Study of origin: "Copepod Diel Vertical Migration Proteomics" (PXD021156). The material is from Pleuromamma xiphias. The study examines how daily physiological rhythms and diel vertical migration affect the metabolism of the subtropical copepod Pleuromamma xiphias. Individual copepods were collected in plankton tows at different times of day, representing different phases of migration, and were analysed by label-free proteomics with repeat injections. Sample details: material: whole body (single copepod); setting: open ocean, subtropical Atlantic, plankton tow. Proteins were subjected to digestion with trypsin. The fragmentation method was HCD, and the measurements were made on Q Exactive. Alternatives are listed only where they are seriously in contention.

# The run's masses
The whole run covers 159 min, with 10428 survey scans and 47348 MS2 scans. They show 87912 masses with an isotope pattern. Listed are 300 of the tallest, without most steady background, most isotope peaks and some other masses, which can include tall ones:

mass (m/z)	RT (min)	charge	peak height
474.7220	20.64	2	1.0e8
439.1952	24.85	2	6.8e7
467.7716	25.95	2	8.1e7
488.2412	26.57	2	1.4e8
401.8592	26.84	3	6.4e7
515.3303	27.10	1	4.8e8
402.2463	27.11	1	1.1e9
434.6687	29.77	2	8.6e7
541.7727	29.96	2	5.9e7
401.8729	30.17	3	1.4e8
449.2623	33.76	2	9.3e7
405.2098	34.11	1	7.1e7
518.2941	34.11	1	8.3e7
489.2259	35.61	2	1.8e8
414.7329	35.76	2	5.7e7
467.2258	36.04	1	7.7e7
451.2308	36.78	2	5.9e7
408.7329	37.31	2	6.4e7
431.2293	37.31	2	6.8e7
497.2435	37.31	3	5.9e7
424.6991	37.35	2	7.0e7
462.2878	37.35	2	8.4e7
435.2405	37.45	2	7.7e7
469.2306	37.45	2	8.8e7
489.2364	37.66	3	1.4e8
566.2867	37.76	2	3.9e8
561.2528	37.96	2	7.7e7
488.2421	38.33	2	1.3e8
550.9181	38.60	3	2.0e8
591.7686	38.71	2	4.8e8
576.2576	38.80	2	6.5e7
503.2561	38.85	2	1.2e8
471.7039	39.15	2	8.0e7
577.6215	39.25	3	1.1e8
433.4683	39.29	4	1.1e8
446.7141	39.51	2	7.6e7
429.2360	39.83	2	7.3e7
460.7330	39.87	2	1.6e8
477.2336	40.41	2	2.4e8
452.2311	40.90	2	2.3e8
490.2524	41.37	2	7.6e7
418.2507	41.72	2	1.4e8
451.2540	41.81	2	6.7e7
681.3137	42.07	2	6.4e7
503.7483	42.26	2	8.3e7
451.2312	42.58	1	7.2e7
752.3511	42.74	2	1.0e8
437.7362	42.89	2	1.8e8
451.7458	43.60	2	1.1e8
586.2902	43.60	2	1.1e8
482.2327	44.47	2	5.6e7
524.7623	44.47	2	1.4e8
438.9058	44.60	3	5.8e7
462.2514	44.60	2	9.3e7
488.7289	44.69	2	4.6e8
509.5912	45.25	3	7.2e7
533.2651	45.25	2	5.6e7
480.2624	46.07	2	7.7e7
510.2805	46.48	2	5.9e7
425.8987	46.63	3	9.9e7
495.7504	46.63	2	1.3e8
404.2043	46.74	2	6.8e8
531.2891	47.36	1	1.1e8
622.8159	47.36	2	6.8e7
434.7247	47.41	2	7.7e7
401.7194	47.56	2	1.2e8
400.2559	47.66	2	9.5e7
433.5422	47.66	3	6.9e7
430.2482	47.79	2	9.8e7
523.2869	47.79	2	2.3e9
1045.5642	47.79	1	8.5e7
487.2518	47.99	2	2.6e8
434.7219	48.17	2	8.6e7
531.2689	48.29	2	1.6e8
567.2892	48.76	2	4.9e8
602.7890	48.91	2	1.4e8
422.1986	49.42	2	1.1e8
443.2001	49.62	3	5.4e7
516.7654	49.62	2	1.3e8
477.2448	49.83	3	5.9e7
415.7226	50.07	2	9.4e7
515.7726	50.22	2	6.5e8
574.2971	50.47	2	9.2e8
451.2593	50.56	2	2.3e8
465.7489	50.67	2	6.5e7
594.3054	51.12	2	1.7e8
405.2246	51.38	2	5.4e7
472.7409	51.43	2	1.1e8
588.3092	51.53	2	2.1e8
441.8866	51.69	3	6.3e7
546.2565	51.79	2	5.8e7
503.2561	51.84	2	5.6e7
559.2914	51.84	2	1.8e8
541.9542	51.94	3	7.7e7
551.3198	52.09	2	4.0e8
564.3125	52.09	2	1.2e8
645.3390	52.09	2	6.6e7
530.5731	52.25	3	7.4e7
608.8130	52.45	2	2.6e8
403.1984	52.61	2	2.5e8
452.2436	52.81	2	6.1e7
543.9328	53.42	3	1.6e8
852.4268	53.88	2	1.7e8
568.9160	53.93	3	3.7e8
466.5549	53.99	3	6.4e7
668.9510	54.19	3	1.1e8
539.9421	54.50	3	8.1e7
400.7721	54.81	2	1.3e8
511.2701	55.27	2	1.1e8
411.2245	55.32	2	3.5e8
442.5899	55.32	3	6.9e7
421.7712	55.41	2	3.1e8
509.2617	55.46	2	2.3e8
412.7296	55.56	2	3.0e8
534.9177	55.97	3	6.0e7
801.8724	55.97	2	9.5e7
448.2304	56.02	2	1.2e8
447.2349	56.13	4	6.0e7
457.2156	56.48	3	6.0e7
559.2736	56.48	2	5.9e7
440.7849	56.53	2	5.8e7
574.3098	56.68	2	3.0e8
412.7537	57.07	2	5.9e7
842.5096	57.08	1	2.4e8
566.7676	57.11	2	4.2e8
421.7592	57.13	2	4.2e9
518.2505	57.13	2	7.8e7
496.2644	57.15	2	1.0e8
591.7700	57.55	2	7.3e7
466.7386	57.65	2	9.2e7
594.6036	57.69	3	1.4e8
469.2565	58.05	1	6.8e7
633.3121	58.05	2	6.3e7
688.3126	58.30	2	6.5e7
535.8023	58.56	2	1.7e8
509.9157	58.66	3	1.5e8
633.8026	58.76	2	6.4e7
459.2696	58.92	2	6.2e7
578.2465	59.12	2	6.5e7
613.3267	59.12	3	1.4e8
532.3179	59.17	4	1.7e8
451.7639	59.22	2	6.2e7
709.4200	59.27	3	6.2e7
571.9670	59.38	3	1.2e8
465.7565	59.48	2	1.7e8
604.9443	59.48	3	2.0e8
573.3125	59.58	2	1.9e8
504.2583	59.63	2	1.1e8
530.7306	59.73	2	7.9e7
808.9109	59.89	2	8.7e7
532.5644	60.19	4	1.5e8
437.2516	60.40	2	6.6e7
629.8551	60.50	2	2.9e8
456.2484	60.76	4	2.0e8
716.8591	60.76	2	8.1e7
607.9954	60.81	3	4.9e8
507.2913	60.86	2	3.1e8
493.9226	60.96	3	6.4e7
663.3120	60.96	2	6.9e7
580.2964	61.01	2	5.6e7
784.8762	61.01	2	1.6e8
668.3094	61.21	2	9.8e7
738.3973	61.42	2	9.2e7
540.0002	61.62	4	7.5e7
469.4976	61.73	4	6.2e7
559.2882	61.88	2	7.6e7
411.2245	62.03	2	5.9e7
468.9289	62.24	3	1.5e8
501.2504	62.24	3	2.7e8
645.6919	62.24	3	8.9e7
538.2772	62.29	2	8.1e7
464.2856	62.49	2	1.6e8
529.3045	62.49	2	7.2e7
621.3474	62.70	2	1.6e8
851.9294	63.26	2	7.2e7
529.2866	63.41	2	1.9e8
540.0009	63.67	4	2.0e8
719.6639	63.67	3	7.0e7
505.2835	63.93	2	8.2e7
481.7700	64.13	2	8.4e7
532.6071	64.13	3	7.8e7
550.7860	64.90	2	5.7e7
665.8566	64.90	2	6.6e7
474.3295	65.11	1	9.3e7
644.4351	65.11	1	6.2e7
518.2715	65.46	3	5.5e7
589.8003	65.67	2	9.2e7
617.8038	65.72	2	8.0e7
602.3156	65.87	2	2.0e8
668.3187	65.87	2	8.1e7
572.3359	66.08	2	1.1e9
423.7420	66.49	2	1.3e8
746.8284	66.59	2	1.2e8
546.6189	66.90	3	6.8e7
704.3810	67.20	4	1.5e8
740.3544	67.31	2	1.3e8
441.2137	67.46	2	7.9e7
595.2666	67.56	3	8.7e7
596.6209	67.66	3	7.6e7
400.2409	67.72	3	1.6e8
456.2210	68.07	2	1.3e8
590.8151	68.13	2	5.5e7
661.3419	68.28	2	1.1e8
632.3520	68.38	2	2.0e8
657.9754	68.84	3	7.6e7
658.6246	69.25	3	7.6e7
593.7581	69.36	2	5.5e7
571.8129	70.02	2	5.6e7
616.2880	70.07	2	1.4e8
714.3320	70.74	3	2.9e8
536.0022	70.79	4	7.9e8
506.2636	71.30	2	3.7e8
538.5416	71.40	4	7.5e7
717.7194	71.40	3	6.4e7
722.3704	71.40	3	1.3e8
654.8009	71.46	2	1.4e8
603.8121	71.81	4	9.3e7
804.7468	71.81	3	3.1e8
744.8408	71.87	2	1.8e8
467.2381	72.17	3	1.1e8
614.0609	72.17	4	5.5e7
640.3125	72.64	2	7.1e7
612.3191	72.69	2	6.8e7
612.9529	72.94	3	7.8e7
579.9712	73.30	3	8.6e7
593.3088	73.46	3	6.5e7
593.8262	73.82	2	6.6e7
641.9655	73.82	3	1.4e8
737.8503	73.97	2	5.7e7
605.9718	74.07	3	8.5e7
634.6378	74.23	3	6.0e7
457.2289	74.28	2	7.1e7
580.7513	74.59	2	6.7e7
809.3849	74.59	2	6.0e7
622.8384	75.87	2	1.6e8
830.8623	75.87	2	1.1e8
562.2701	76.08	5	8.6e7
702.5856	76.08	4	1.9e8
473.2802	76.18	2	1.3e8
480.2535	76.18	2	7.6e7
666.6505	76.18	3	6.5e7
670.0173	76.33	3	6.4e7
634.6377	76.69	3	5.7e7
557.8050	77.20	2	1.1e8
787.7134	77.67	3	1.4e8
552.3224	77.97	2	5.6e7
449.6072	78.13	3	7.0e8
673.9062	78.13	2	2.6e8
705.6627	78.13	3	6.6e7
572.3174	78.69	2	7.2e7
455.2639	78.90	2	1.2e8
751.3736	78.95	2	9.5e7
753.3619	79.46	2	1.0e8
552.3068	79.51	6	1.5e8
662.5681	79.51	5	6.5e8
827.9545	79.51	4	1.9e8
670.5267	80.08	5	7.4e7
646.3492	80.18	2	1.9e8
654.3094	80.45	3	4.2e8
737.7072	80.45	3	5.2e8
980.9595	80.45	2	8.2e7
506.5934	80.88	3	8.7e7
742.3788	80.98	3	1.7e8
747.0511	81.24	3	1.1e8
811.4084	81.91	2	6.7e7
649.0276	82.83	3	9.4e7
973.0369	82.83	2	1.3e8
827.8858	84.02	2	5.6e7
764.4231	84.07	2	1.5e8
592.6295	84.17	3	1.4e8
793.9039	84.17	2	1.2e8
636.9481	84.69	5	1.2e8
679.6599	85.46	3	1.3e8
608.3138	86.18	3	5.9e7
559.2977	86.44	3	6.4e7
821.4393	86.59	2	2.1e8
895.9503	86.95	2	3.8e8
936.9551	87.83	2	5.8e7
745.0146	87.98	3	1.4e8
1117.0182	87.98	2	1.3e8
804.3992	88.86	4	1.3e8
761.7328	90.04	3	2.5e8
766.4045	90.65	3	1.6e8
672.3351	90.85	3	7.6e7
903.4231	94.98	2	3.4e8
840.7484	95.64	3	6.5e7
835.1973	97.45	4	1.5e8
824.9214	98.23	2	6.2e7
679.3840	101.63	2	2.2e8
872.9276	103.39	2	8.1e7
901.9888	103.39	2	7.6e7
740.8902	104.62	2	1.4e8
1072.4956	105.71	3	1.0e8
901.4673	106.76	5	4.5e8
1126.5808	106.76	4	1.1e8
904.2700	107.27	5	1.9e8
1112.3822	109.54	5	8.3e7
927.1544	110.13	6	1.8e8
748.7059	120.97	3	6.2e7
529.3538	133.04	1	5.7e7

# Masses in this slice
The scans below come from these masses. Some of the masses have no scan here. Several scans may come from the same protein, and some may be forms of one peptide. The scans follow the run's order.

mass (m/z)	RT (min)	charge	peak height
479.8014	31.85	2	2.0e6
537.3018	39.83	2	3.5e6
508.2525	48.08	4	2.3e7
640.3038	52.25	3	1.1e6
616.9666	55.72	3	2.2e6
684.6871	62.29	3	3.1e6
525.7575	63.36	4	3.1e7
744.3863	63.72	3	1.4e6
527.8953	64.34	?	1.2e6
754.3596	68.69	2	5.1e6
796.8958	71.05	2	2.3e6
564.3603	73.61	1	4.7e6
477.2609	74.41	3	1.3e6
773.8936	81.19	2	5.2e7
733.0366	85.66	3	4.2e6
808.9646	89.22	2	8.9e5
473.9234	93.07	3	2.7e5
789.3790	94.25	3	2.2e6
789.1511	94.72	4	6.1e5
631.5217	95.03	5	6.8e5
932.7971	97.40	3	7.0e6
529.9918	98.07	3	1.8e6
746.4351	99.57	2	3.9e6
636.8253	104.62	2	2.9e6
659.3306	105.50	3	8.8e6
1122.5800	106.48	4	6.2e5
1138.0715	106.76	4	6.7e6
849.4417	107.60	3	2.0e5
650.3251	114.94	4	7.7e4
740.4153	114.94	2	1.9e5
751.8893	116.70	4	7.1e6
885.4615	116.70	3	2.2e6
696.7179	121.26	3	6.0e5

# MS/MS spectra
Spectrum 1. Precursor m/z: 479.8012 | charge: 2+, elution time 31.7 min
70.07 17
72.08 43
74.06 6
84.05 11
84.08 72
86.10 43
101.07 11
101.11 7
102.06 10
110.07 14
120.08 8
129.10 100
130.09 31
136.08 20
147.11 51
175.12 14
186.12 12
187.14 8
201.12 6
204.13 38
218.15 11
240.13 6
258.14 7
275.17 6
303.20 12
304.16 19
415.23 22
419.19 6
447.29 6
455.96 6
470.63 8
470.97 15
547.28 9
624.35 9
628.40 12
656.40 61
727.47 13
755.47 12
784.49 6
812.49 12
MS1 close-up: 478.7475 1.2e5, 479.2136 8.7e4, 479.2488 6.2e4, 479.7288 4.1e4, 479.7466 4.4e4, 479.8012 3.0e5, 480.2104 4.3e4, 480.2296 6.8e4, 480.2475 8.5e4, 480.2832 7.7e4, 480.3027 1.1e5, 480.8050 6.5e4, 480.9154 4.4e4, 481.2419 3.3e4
Call: no confident match

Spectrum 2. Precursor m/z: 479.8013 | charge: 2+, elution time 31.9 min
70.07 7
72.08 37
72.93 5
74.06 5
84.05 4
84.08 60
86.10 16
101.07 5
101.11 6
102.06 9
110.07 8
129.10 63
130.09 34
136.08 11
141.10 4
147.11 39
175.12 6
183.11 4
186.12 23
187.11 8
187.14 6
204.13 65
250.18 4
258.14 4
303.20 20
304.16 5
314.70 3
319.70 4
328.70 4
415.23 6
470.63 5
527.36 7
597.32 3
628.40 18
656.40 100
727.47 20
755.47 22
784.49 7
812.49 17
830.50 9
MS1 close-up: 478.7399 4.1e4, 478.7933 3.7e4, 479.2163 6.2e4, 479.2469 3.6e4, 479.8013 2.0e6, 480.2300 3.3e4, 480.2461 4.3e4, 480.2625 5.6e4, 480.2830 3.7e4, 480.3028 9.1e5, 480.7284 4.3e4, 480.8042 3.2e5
Call: no confident match

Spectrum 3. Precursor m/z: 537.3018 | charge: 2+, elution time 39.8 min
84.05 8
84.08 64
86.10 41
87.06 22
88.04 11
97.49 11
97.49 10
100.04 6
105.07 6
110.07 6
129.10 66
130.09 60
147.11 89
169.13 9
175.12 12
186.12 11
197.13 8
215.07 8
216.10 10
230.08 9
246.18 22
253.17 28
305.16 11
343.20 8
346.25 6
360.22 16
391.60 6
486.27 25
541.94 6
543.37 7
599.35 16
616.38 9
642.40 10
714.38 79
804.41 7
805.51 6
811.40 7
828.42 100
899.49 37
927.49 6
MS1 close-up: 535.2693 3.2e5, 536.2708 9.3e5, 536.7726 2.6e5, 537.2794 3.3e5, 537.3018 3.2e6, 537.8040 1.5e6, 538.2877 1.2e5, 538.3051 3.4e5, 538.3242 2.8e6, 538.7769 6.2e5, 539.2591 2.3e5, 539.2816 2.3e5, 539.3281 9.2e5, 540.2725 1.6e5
Call: LRSEIDNVK
Conf.: very strong
Other contenders: -
Fragment annotation: imm. E-H2O at 84.05, imm. K-NH3 at 84.08, imm. L/I at 86.10, imm. N at 87.06, imm. D at 88.04, y1-H2O at 129.10, y1-NH3 at 130.09, y1 at 147.11, internal DN at 230.08, y2 at 246.18, b2-NH3 at 253.17, y3-NH3 at 343.20, y3 at 360.22, b4 at 486.27, b5 at 599.35, b6 at 714.38, y7 at 804.41, b7-NH3 at 811.40, b7 at 828.42, a8 at 899.49, b8 at 927.49

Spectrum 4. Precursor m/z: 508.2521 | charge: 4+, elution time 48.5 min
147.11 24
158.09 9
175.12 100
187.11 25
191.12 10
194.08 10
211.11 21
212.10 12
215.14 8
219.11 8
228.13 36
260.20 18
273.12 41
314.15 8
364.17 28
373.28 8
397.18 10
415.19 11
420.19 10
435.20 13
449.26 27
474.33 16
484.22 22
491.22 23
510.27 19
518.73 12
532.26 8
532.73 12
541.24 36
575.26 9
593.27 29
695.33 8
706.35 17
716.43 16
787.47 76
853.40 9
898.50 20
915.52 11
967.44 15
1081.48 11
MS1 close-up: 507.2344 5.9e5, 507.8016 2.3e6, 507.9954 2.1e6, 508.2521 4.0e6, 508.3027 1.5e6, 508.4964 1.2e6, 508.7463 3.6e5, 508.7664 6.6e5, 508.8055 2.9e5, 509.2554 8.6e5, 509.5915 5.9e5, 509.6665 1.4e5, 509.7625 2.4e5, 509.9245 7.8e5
Call: unknown

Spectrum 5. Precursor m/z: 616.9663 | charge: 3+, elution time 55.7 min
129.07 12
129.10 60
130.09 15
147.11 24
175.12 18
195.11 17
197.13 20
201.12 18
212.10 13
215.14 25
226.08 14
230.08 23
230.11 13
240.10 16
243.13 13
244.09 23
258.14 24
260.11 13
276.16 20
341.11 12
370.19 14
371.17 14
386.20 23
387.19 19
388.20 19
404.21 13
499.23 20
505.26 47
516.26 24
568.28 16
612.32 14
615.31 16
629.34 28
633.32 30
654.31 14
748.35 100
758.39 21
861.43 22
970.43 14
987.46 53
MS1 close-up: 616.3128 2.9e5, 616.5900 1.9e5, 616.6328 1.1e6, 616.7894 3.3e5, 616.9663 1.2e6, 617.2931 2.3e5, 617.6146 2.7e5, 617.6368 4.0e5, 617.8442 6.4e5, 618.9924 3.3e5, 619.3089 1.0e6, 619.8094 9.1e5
Call: ATGYTFSSYELYWVR[Label:13C(6)]
Conf.: very weak
Other contenders: -
Fragment annotation: b3-H2O at 212.10, b3 at 230.11, y4-NH3 at 612.32, y4 at 629.34

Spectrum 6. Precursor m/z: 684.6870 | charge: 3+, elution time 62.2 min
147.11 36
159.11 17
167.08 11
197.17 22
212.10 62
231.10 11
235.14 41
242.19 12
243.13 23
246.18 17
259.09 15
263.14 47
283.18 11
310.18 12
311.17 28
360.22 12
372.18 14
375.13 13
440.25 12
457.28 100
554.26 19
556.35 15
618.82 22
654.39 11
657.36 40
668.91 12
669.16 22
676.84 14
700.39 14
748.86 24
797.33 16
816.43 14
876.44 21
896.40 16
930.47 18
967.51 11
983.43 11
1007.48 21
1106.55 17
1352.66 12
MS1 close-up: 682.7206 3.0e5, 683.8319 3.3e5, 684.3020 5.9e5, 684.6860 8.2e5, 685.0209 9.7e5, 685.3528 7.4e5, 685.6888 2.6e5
Call: not identified

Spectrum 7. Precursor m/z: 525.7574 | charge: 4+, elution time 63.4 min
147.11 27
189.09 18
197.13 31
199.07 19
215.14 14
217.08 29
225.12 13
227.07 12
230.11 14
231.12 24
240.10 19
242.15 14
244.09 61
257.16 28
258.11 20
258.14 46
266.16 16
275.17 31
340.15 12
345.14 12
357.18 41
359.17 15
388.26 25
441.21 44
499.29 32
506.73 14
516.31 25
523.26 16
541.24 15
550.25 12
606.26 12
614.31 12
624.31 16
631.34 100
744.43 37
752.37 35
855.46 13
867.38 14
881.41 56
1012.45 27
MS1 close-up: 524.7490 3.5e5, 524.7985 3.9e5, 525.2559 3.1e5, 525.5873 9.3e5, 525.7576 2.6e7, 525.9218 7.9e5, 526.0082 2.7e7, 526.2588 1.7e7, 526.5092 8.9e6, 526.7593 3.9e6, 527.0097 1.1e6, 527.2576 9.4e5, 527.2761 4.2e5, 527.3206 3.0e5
Call: no confident match

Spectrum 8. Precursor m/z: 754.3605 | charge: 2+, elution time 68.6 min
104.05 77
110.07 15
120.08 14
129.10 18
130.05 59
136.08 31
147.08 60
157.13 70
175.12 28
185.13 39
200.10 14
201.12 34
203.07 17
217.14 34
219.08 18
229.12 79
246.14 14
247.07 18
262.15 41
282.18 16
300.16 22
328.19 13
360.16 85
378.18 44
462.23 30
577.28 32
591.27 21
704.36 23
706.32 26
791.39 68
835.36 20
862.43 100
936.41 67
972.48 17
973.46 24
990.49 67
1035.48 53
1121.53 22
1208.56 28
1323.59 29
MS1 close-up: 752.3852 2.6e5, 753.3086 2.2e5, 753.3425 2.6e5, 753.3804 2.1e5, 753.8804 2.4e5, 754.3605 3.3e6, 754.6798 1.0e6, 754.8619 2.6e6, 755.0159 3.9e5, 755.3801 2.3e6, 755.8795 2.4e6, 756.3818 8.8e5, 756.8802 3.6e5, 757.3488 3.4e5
Call: none found

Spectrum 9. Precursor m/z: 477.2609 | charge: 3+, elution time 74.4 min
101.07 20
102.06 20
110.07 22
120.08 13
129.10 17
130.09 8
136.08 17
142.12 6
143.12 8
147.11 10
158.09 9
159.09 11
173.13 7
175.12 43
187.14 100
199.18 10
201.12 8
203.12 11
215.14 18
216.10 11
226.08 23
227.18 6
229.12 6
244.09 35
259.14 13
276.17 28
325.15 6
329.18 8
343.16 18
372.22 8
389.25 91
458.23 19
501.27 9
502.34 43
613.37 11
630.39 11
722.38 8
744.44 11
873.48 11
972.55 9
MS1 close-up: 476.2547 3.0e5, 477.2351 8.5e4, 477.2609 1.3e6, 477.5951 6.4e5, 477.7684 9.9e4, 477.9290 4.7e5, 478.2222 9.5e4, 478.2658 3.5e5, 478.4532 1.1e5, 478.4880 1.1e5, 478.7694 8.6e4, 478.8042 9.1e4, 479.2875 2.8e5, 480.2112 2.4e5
Call: QLVESDMNGLR[Label:13C(6)]R[Label:13C(6)]
Conf.: very weak
Other contenders: -
Fragment annotation: a1 at 101.07, imm. E at 102.06, y7 at 873.48

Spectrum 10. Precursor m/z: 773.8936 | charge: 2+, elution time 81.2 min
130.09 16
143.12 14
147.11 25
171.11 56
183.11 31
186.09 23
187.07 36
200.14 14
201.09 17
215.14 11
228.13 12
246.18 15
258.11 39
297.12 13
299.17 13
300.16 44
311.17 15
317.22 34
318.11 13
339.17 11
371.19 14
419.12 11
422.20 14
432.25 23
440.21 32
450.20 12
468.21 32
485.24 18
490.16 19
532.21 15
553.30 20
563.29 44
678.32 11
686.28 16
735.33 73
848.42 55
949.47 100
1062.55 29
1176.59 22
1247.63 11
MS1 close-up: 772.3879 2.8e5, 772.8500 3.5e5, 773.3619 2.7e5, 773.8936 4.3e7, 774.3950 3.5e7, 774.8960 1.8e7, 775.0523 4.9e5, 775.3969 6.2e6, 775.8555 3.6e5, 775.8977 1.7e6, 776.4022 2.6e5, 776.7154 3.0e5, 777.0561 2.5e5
Call: unidentified

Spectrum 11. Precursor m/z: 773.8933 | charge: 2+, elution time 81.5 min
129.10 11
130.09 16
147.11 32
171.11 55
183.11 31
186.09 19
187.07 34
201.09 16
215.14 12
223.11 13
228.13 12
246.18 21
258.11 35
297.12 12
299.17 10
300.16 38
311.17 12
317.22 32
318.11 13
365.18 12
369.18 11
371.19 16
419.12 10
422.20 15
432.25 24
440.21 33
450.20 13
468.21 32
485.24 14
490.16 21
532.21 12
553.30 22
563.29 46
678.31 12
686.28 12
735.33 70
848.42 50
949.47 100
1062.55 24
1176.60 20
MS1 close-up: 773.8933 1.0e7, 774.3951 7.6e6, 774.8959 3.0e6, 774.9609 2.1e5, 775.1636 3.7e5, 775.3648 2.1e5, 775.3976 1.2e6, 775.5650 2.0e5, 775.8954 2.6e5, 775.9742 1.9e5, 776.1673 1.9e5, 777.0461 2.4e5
Call: no peptide assigned

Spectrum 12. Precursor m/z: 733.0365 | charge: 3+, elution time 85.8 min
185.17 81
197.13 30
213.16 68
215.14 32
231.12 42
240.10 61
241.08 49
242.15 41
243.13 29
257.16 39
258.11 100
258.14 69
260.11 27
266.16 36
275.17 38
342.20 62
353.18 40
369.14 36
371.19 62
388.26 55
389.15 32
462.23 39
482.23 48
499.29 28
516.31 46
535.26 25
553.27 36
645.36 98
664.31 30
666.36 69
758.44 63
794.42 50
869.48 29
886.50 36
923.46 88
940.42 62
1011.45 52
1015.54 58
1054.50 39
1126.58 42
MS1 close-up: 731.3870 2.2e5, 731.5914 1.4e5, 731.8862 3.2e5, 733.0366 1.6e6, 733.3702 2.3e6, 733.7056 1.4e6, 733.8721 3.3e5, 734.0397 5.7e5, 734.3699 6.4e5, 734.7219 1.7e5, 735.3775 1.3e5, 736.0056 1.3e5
Call: no confident match

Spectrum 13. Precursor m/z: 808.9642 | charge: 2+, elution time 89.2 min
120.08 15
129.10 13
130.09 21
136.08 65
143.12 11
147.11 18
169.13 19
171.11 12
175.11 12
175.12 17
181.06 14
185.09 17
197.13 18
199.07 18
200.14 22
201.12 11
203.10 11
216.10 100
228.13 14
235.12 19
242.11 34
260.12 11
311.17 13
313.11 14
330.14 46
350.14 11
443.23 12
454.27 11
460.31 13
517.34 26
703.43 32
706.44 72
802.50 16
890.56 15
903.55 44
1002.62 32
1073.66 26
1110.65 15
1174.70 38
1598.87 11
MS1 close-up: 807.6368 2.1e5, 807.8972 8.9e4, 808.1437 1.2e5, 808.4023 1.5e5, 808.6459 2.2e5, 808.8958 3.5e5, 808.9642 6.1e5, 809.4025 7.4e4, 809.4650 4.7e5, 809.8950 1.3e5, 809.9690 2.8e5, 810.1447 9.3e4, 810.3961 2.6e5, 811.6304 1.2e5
Call: unassigned

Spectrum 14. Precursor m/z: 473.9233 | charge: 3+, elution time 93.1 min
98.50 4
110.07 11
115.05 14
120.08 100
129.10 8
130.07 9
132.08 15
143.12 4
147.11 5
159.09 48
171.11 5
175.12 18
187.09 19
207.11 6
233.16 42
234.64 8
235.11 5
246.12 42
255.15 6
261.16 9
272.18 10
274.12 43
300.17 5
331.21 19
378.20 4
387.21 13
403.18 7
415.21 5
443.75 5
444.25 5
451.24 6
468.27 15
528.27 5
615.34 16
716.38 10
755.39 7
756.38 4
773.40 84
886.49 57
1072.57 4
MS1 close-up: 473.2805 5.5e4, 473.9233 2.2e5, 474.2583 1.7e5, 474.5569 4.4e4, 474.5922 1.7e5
Call: IFSWLGTFHGVR
Conf.: very strong
Other contenders: -
Fragment annotation: imm. H at 110.07, imm. F at 120.08, internal LG-CO at 143.12, imm. W at 159.09, internal LG at 171.11, y1 at 175.12, internal FS-CO at 207.11, a2 at 233.16, y4++ at 234.64, internal FS at 235.11, internal SW-CO at 246.12, b2 at 261.16, internal WL-CO at 272.18, internal SW at 274.12, internal WL at 300.17, y3 at 331.21, y7-H2O++ at 378.20, y7++ at 387.21, y8++ at 443.75, y8++ 13C at 444.25, y4-NH3 at 451.24, y4 at 468.27, y9-NH3++ at 528.27, y5 at 615.34, y6 at 716.38, y7-H2O at 755.39, y7-NH3 at 756.38, y7 at 773.40, y8 at 886.49, y9 at 1072.57

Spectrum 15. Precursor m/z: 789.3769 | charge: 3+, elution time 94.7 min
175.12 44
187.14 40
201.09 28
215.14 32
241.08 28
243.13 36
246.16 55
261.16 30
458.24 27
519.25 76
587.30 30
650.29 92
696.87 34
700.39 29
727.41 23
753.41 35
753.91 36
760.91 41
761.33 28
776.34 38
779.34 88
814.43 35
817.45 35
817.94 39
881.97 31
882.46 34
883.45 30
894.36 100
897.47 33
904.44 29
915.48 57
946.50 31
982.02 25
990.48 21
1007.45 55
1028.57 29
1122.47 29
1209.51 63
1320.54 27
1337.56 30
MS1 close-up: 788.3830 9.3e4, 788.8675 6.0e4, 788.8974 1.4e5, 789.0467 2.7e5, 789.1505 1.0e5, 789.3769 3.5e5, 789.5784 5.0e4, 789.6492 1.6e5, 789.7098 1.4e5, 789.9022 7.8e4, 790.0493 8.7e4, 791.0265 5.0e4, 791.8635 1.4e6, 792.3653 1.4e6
Call: LEWMGYIHYSGNTSYNPSLK[Label:13C(6)]
Conf.: weak
Other contenders: -
Fragment annotation: a2 at 215.14, b2 at 243.13, y8++ at 458.24, y11++ at 587.30, y6 at 727.41, y7 at 814.43, y8-H2O at 897.47, y8 at 915.48, b17++ at 1007.45

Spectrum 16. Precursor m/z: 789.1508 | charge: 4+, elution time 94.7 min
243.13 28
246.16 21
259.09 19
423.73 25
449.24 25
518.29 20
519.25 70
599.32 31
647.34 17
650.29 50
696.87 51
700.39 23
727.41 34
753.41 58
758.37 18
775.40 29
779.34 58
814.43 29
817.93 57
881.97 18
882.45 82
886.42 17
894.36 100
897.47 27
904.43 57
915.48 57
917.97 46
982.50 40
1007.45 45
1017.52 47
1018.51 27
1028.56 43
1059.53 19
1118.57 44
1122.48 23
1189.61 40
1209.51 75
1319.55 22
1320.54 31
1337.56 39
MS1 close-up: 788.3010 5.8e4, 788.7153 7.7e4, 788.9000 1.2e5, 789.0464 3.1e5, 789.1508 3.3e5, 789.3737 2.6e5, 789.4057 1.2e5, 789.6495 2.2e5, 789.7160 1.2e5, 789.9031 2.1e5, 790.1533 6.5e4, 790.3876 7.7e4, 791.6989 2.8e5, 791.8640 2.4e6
Call: unassigned

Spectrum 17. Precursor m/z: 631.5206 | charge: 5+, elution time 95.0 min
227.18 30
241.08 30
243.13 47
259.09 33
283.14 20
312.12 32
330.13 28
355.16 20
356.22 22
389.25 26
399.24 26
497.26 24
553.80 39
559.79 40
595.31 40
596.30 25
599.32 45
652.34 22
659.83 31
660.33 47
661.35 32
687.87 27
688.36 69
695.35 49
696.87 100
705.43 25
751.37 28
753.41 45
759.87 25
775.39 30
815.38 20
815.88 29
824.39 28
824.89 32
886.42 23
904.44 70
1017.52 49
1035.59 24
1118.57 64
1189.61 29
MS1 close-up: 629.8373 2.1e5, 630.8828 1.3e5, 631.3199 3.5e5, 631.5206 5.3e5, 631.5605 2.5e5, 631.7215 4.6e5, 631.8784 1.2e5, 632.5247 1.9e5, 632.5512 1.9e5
Call: unidentified

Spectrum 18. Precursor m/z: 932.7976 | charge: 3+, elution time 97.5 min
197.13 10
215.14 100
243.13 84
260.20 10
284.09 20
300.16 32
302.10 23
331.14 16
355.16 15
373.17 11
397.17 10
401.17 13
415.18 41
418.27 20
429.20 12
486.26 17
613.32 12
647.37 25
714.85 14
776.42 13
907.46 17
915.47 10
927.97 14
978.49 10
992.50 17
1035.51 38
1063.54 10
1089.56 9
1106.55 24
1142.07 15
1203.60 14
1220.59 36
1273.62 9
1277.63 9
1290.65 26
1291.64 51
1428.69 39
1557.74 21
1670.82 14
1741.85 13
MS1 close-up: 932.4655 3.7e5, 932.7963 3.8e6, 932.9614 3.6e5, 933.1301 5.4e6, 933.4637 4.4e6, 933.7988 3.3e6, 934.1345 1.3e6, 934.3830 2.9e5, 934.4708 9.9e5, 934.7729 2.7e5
Call: no peptide assigned

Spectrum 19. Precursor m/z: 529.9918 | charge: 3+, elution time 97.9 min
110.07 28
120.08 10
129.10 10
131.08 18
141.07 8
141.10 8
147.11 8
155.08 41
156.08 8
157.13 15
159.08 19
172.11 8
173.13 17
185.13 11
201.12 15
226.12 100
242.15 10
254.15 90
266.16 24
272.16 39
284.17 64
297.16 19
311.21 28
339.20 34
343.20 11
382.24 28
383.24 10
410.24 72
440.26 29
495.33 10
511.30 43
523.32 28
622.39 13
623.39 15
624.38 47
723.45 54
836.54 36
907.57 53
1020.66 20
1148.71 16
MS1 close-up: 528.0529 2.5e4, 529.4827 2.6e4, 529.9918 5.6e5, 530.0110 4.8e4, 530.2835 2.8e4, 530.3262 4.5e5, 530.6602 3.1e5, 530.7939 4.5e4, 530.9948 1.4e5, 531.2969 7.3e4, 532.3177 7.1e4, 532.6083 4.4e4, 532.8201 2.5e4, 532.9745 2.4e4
Call: no peptide assigned

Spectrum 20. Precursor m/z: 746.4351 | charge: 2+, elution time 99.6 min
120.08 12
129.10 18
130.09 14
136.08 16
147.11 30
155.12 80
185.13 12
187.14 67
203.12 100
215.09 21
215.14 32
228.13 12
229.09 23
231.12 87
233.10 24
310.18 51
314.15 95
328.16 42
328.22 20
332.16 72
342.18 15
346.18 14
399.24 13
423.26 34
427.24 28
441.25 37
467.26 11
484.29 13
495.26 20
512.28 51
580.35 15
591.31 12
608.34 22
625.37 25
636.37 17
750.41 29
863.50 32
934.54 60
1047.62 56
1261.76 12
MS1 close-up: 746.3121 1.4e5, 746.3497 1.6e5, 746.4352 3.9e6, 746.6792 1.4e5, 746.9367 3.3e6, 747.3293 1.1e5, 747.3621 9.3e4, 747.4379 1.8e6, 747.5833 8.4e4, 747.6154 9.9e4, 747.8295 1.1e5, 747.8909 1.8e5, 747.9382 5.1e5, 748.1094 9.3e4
Call: unidentified

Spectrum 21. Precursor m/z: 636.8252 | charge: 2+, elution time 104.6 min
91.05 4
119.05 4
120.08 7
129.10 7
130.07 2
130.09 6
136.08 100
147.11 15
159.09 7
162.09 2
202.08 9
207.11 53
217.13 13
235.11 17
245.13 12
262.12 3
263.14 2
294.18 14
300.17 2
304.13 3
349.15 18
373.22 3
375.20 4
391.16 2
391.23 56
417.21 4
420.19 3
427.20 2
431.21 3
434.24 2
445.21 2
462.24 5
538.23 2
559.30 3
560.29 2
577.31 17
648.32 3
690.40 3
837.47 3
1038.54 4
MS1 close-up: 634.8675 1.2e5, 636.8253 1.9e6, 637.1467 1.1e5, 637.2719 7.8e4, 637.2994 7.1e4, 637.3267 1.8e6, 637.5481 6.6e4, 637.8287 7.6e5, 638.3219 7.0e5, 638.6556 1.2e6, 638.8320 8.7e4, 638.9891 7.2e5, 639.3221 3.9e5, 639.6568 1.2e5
Call: unidentified

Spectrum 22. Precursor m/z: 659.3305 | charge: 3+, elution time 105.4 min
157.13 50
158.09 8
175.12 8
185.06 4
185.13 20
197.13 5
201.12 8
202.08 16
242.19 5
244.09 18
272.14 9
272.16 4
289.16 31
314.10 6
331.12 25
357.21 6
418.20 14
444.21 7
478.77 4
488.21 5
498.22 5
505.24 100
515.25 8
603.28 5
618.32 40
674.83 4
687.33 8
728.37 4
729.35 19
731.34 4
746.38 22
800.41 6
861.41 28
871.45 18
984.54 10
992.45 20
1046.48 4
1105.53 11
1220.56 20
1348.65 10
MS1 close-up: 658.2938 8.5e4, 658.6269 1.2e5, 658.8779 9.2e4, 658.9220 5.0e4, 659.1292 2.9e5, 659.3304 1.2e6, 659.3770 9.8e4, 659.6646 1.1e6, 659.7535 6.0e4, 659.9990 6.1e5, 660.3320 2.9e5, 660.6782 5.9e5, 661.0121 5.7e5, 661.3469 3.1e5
Call: not identified

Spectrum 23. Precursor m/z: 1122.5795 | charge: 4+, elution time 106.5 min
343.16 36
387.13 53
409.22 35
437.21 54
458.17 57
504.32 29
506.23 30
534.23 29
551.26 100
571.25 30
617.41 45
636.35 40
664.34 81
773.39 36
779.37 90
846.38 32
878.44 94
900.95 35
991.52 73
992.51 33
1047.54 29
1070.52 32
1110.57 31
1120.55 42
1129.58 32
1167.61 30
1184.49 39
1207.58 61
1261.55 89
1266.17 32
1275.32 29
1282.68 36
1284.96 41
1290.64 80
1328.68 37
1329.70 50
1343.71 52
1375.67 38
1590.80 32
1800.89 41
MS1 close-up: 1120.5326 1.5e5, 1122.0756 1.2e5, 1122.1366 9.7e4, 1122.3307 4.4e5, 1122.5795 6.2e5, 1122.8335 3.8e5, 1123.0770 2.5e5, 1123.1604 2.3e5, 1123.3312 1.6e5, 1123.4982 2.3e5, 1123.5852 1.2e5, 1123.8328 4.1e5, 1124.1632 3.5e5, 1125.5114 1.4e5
Call: LGEHNIDVLEGNEQFINAAK[Label:13C(6)]IITHPNFNGNTLDNDIMLIK[Label:13C(6)]
Conf.: weak
Other contenders: -
Fragment annotation: internal NID at 343.16, a4 at 409.22, b4 at 437.21, b5-NH3 at 534.23, b5 at 551.26, a6 at 636.35, b6 at 664.34, b7 at 779.37, b8 at 878.44, b9 at 991.52, b10 at 1120.55, y34+++ at 1275.32

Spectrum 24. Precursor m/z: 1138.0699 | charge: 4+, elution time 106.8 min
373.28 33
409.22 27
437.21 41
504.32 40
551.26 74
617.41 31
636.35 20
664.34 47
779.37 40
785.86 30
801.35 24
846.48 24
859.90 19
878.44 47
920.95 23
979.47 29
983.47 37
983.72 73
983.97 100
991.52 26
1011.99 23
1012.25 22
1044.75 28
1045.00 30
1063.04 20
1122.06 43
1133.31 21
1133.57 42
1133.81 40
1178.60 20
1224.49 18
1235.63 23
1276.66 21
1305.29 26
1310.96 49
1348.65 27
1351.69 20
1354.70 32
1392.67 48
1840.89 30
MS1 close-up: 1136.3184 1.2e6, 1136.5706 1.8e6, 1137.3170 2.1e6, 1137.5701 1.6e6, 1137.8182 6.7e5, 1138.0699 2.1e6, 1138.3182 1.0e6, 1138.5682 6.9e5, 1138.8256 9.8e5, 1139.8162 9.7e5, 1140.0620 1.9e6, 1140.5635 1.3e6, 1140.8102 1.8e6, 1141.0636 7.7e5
Call: not identified

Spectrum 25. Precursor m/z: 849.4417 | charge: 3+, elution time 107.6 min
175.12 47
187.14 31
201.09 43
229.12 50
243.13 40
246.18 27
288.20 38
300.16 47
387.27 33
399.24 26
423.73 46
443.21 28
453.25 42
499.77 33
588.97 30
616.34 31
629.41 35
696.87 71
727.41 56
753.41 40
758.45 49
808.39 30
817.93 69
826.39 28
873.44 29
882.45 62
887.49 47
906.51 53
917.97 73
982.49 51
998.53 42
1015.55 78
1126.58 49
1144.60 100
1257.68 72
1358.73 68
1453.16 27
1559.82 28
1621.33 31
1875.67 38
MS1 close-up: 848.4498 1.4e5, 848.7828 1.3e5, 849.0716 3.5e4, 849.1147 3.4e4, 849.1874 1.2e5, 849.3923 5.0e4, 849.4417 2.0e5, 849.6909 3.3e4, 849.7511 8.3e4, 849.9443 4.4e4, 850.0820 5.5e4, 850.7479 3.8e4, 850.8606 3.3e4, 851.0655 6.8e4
Call: unknown

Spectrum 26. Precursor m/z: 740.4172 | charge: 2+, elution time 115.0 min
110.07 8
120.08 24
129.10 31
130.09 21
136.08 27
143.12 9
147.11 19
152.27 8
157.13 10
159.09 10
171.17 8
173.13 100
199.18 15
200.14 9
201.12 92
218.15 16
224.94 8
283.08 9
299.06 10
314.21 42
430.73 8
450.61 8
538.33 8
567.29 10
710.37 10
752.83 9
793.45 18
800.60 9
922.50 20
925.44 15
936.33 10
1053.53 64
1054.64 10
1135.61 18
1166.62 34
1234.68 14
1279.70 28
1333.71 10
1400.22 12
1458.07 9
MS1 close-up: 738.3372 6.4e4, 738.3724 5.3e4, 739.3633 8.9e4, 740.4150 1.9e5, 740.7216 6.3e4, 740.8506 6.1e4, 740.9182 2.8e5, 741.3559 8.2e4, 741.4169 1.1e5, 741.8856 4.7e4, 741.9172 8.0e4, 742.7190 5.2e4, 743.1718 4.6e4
Call: unassigned

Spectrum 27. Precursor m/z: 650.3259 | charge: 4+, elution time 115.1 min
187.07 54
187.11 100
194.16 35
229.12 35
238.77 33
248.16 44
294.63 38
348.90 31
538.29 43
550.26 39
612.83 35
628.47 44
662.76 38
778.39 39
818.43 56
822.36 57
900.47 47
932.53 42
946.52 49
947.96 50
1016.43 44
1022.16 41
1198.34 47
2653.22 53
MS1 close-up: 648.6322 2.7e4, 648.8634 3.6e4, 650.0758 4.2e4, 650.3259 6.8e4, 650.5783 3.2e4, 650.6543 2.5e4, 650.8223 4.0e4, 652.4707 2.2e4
Call: none found

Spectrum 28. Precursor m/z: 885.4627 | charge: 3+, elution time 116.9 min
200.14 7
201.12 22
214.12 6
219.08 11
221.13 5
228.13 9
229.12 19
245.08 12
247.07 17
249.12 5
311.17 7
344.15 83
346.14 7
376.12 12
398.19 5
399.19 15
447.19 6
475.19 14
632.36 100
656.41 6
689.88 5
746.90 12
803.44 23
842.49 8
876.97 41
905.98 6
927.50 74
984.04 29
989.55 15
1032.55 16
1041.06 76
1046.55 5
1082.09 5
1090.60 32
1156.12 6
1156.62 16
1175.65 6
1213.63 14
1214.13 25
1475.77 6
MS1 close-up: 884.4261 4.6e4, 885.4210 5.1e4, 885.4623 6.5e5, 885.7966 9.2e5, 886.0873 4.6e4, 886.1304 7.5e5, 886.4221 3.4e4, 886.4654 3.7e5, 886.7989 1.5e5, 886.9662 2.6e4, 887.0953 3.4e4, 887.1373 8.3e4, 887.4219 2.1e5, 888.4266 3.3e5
Call: none found

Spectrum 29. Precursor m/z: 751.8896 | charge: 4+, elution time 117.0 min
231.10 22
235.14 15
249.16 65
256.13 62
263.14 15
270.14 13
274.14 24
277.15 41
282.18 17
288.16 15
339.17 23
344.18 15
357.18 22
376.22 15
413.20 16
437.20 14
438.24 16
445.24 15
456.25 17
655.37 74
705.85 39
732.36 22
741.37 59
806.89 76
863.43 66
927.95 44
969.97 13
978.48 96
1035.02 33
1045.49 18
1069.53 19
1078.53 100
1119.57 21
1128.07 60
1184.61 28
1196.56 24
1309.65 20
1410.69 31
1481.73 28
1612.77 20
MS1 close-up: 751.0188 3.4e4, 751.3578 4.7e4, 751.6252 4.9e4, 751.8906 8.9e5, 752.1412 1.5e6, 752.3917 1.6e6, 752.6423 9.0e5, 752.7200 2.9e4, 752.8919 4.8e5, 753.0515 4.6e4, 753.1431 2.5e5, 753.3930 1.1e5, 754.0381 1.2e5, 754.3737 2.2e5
Call: unidentified

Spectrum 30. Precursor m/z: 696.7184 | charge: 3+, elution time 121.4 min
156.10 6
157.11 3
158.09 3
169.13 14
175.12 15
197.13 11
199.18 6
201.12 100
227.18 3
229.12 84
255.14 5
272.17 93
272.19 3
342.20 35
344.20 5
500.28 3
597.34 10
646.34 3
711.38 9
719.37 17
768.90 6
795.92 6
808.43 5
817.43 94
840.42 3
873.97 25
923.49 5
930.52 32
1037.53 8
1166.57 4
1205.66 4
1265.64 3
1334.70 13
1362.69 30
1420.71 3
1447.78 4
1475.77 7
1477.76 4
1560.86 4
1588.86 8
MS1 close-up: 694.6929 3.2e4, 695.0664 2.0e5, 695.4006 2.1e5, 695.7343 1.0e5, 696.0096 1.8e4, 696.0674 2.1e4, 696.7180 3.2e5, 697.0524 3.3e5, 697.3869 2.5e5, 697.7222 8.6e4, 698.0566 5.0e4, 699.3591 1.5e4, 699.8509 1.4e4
Call: VELQAK[Label:13C(6)]ADTLTDEINFLR[Label:13C(6)]
Conf.: very weak
Other contenders: -
Fragment annotation: a2 at 201.12, b2 at 229.12, b3 at 342.20, b12++ at 646.34, y15++ at 873.97, y16++ at 930.52, b13 at 1420.71

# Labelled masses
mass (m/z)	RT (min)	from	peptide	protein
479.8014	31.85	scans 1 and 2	unlabelled	-
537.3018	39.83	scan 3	LRSEIDNVK	KRT1 of Homo sapiens (or a close relative), a contaminant
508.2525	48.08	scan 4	unlabelled	-
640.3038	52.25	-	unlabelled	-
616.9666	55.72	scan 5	ATGYTFSSYELYWVR[Label:13C(6)] (only a guess)	-
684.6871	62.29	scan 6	unlabelled	-
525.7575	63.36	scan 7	unlabelled	-
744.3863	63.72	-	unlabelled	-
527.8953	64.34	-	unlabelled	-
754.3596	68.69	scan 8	unlabelled	-
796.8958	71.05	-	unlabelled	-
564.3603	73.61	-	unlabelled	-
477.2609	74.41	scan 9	QLVESDMNGLR[Label:13C(6)]R[Label:13C(6)] (only a guess)	-
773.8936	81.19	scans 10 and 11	unlabelled	-
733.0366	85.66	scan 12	unlabelled	-
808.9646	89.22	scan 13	unlabelled	-
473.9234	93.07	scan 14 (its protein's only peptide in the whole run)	IFSWLGTFHGVR	COX1 (rests on one peptide)
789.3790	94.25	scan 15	LEWMGYIHYSGNTSYNPSLK[Label:13C(6)] (only a guess)	-
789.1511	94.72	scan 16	unlabelled	-
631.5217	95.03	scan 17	unlabelled	-
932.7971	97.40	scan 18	unlabelled	-
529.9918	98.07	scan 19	unlabelled	-
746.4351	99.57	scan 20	unlabelled	-
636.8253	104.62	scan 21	unlabelled	-
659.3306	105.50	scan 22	unlabelled	-
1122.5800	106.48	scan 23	LGEHNIDVLEGNEQFINAAK[Label:13C(6)]IITHPNFNGNTLDNDIMLIK[Label:13C(6)] (uncertain)	Trypsin (P00761) of Sus scrofa, a contaminant, if the peptide is right
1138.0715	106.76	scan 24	unlabelled	-
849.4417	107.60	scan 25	unlabelled	-
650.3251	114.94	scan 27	unlabelled	-
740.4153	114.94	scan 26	unlabelled	-
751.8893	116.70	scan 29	unlabelled	-
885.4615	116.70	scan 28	unlabelled	-
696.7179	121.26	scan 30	VELQAK[Label:13C(6)]ADTLTDEINFLR[Label:13C(6)] (only a guess)	KRT6B of Homo sapiens (or a close relative), a contaminant, if the peptide is right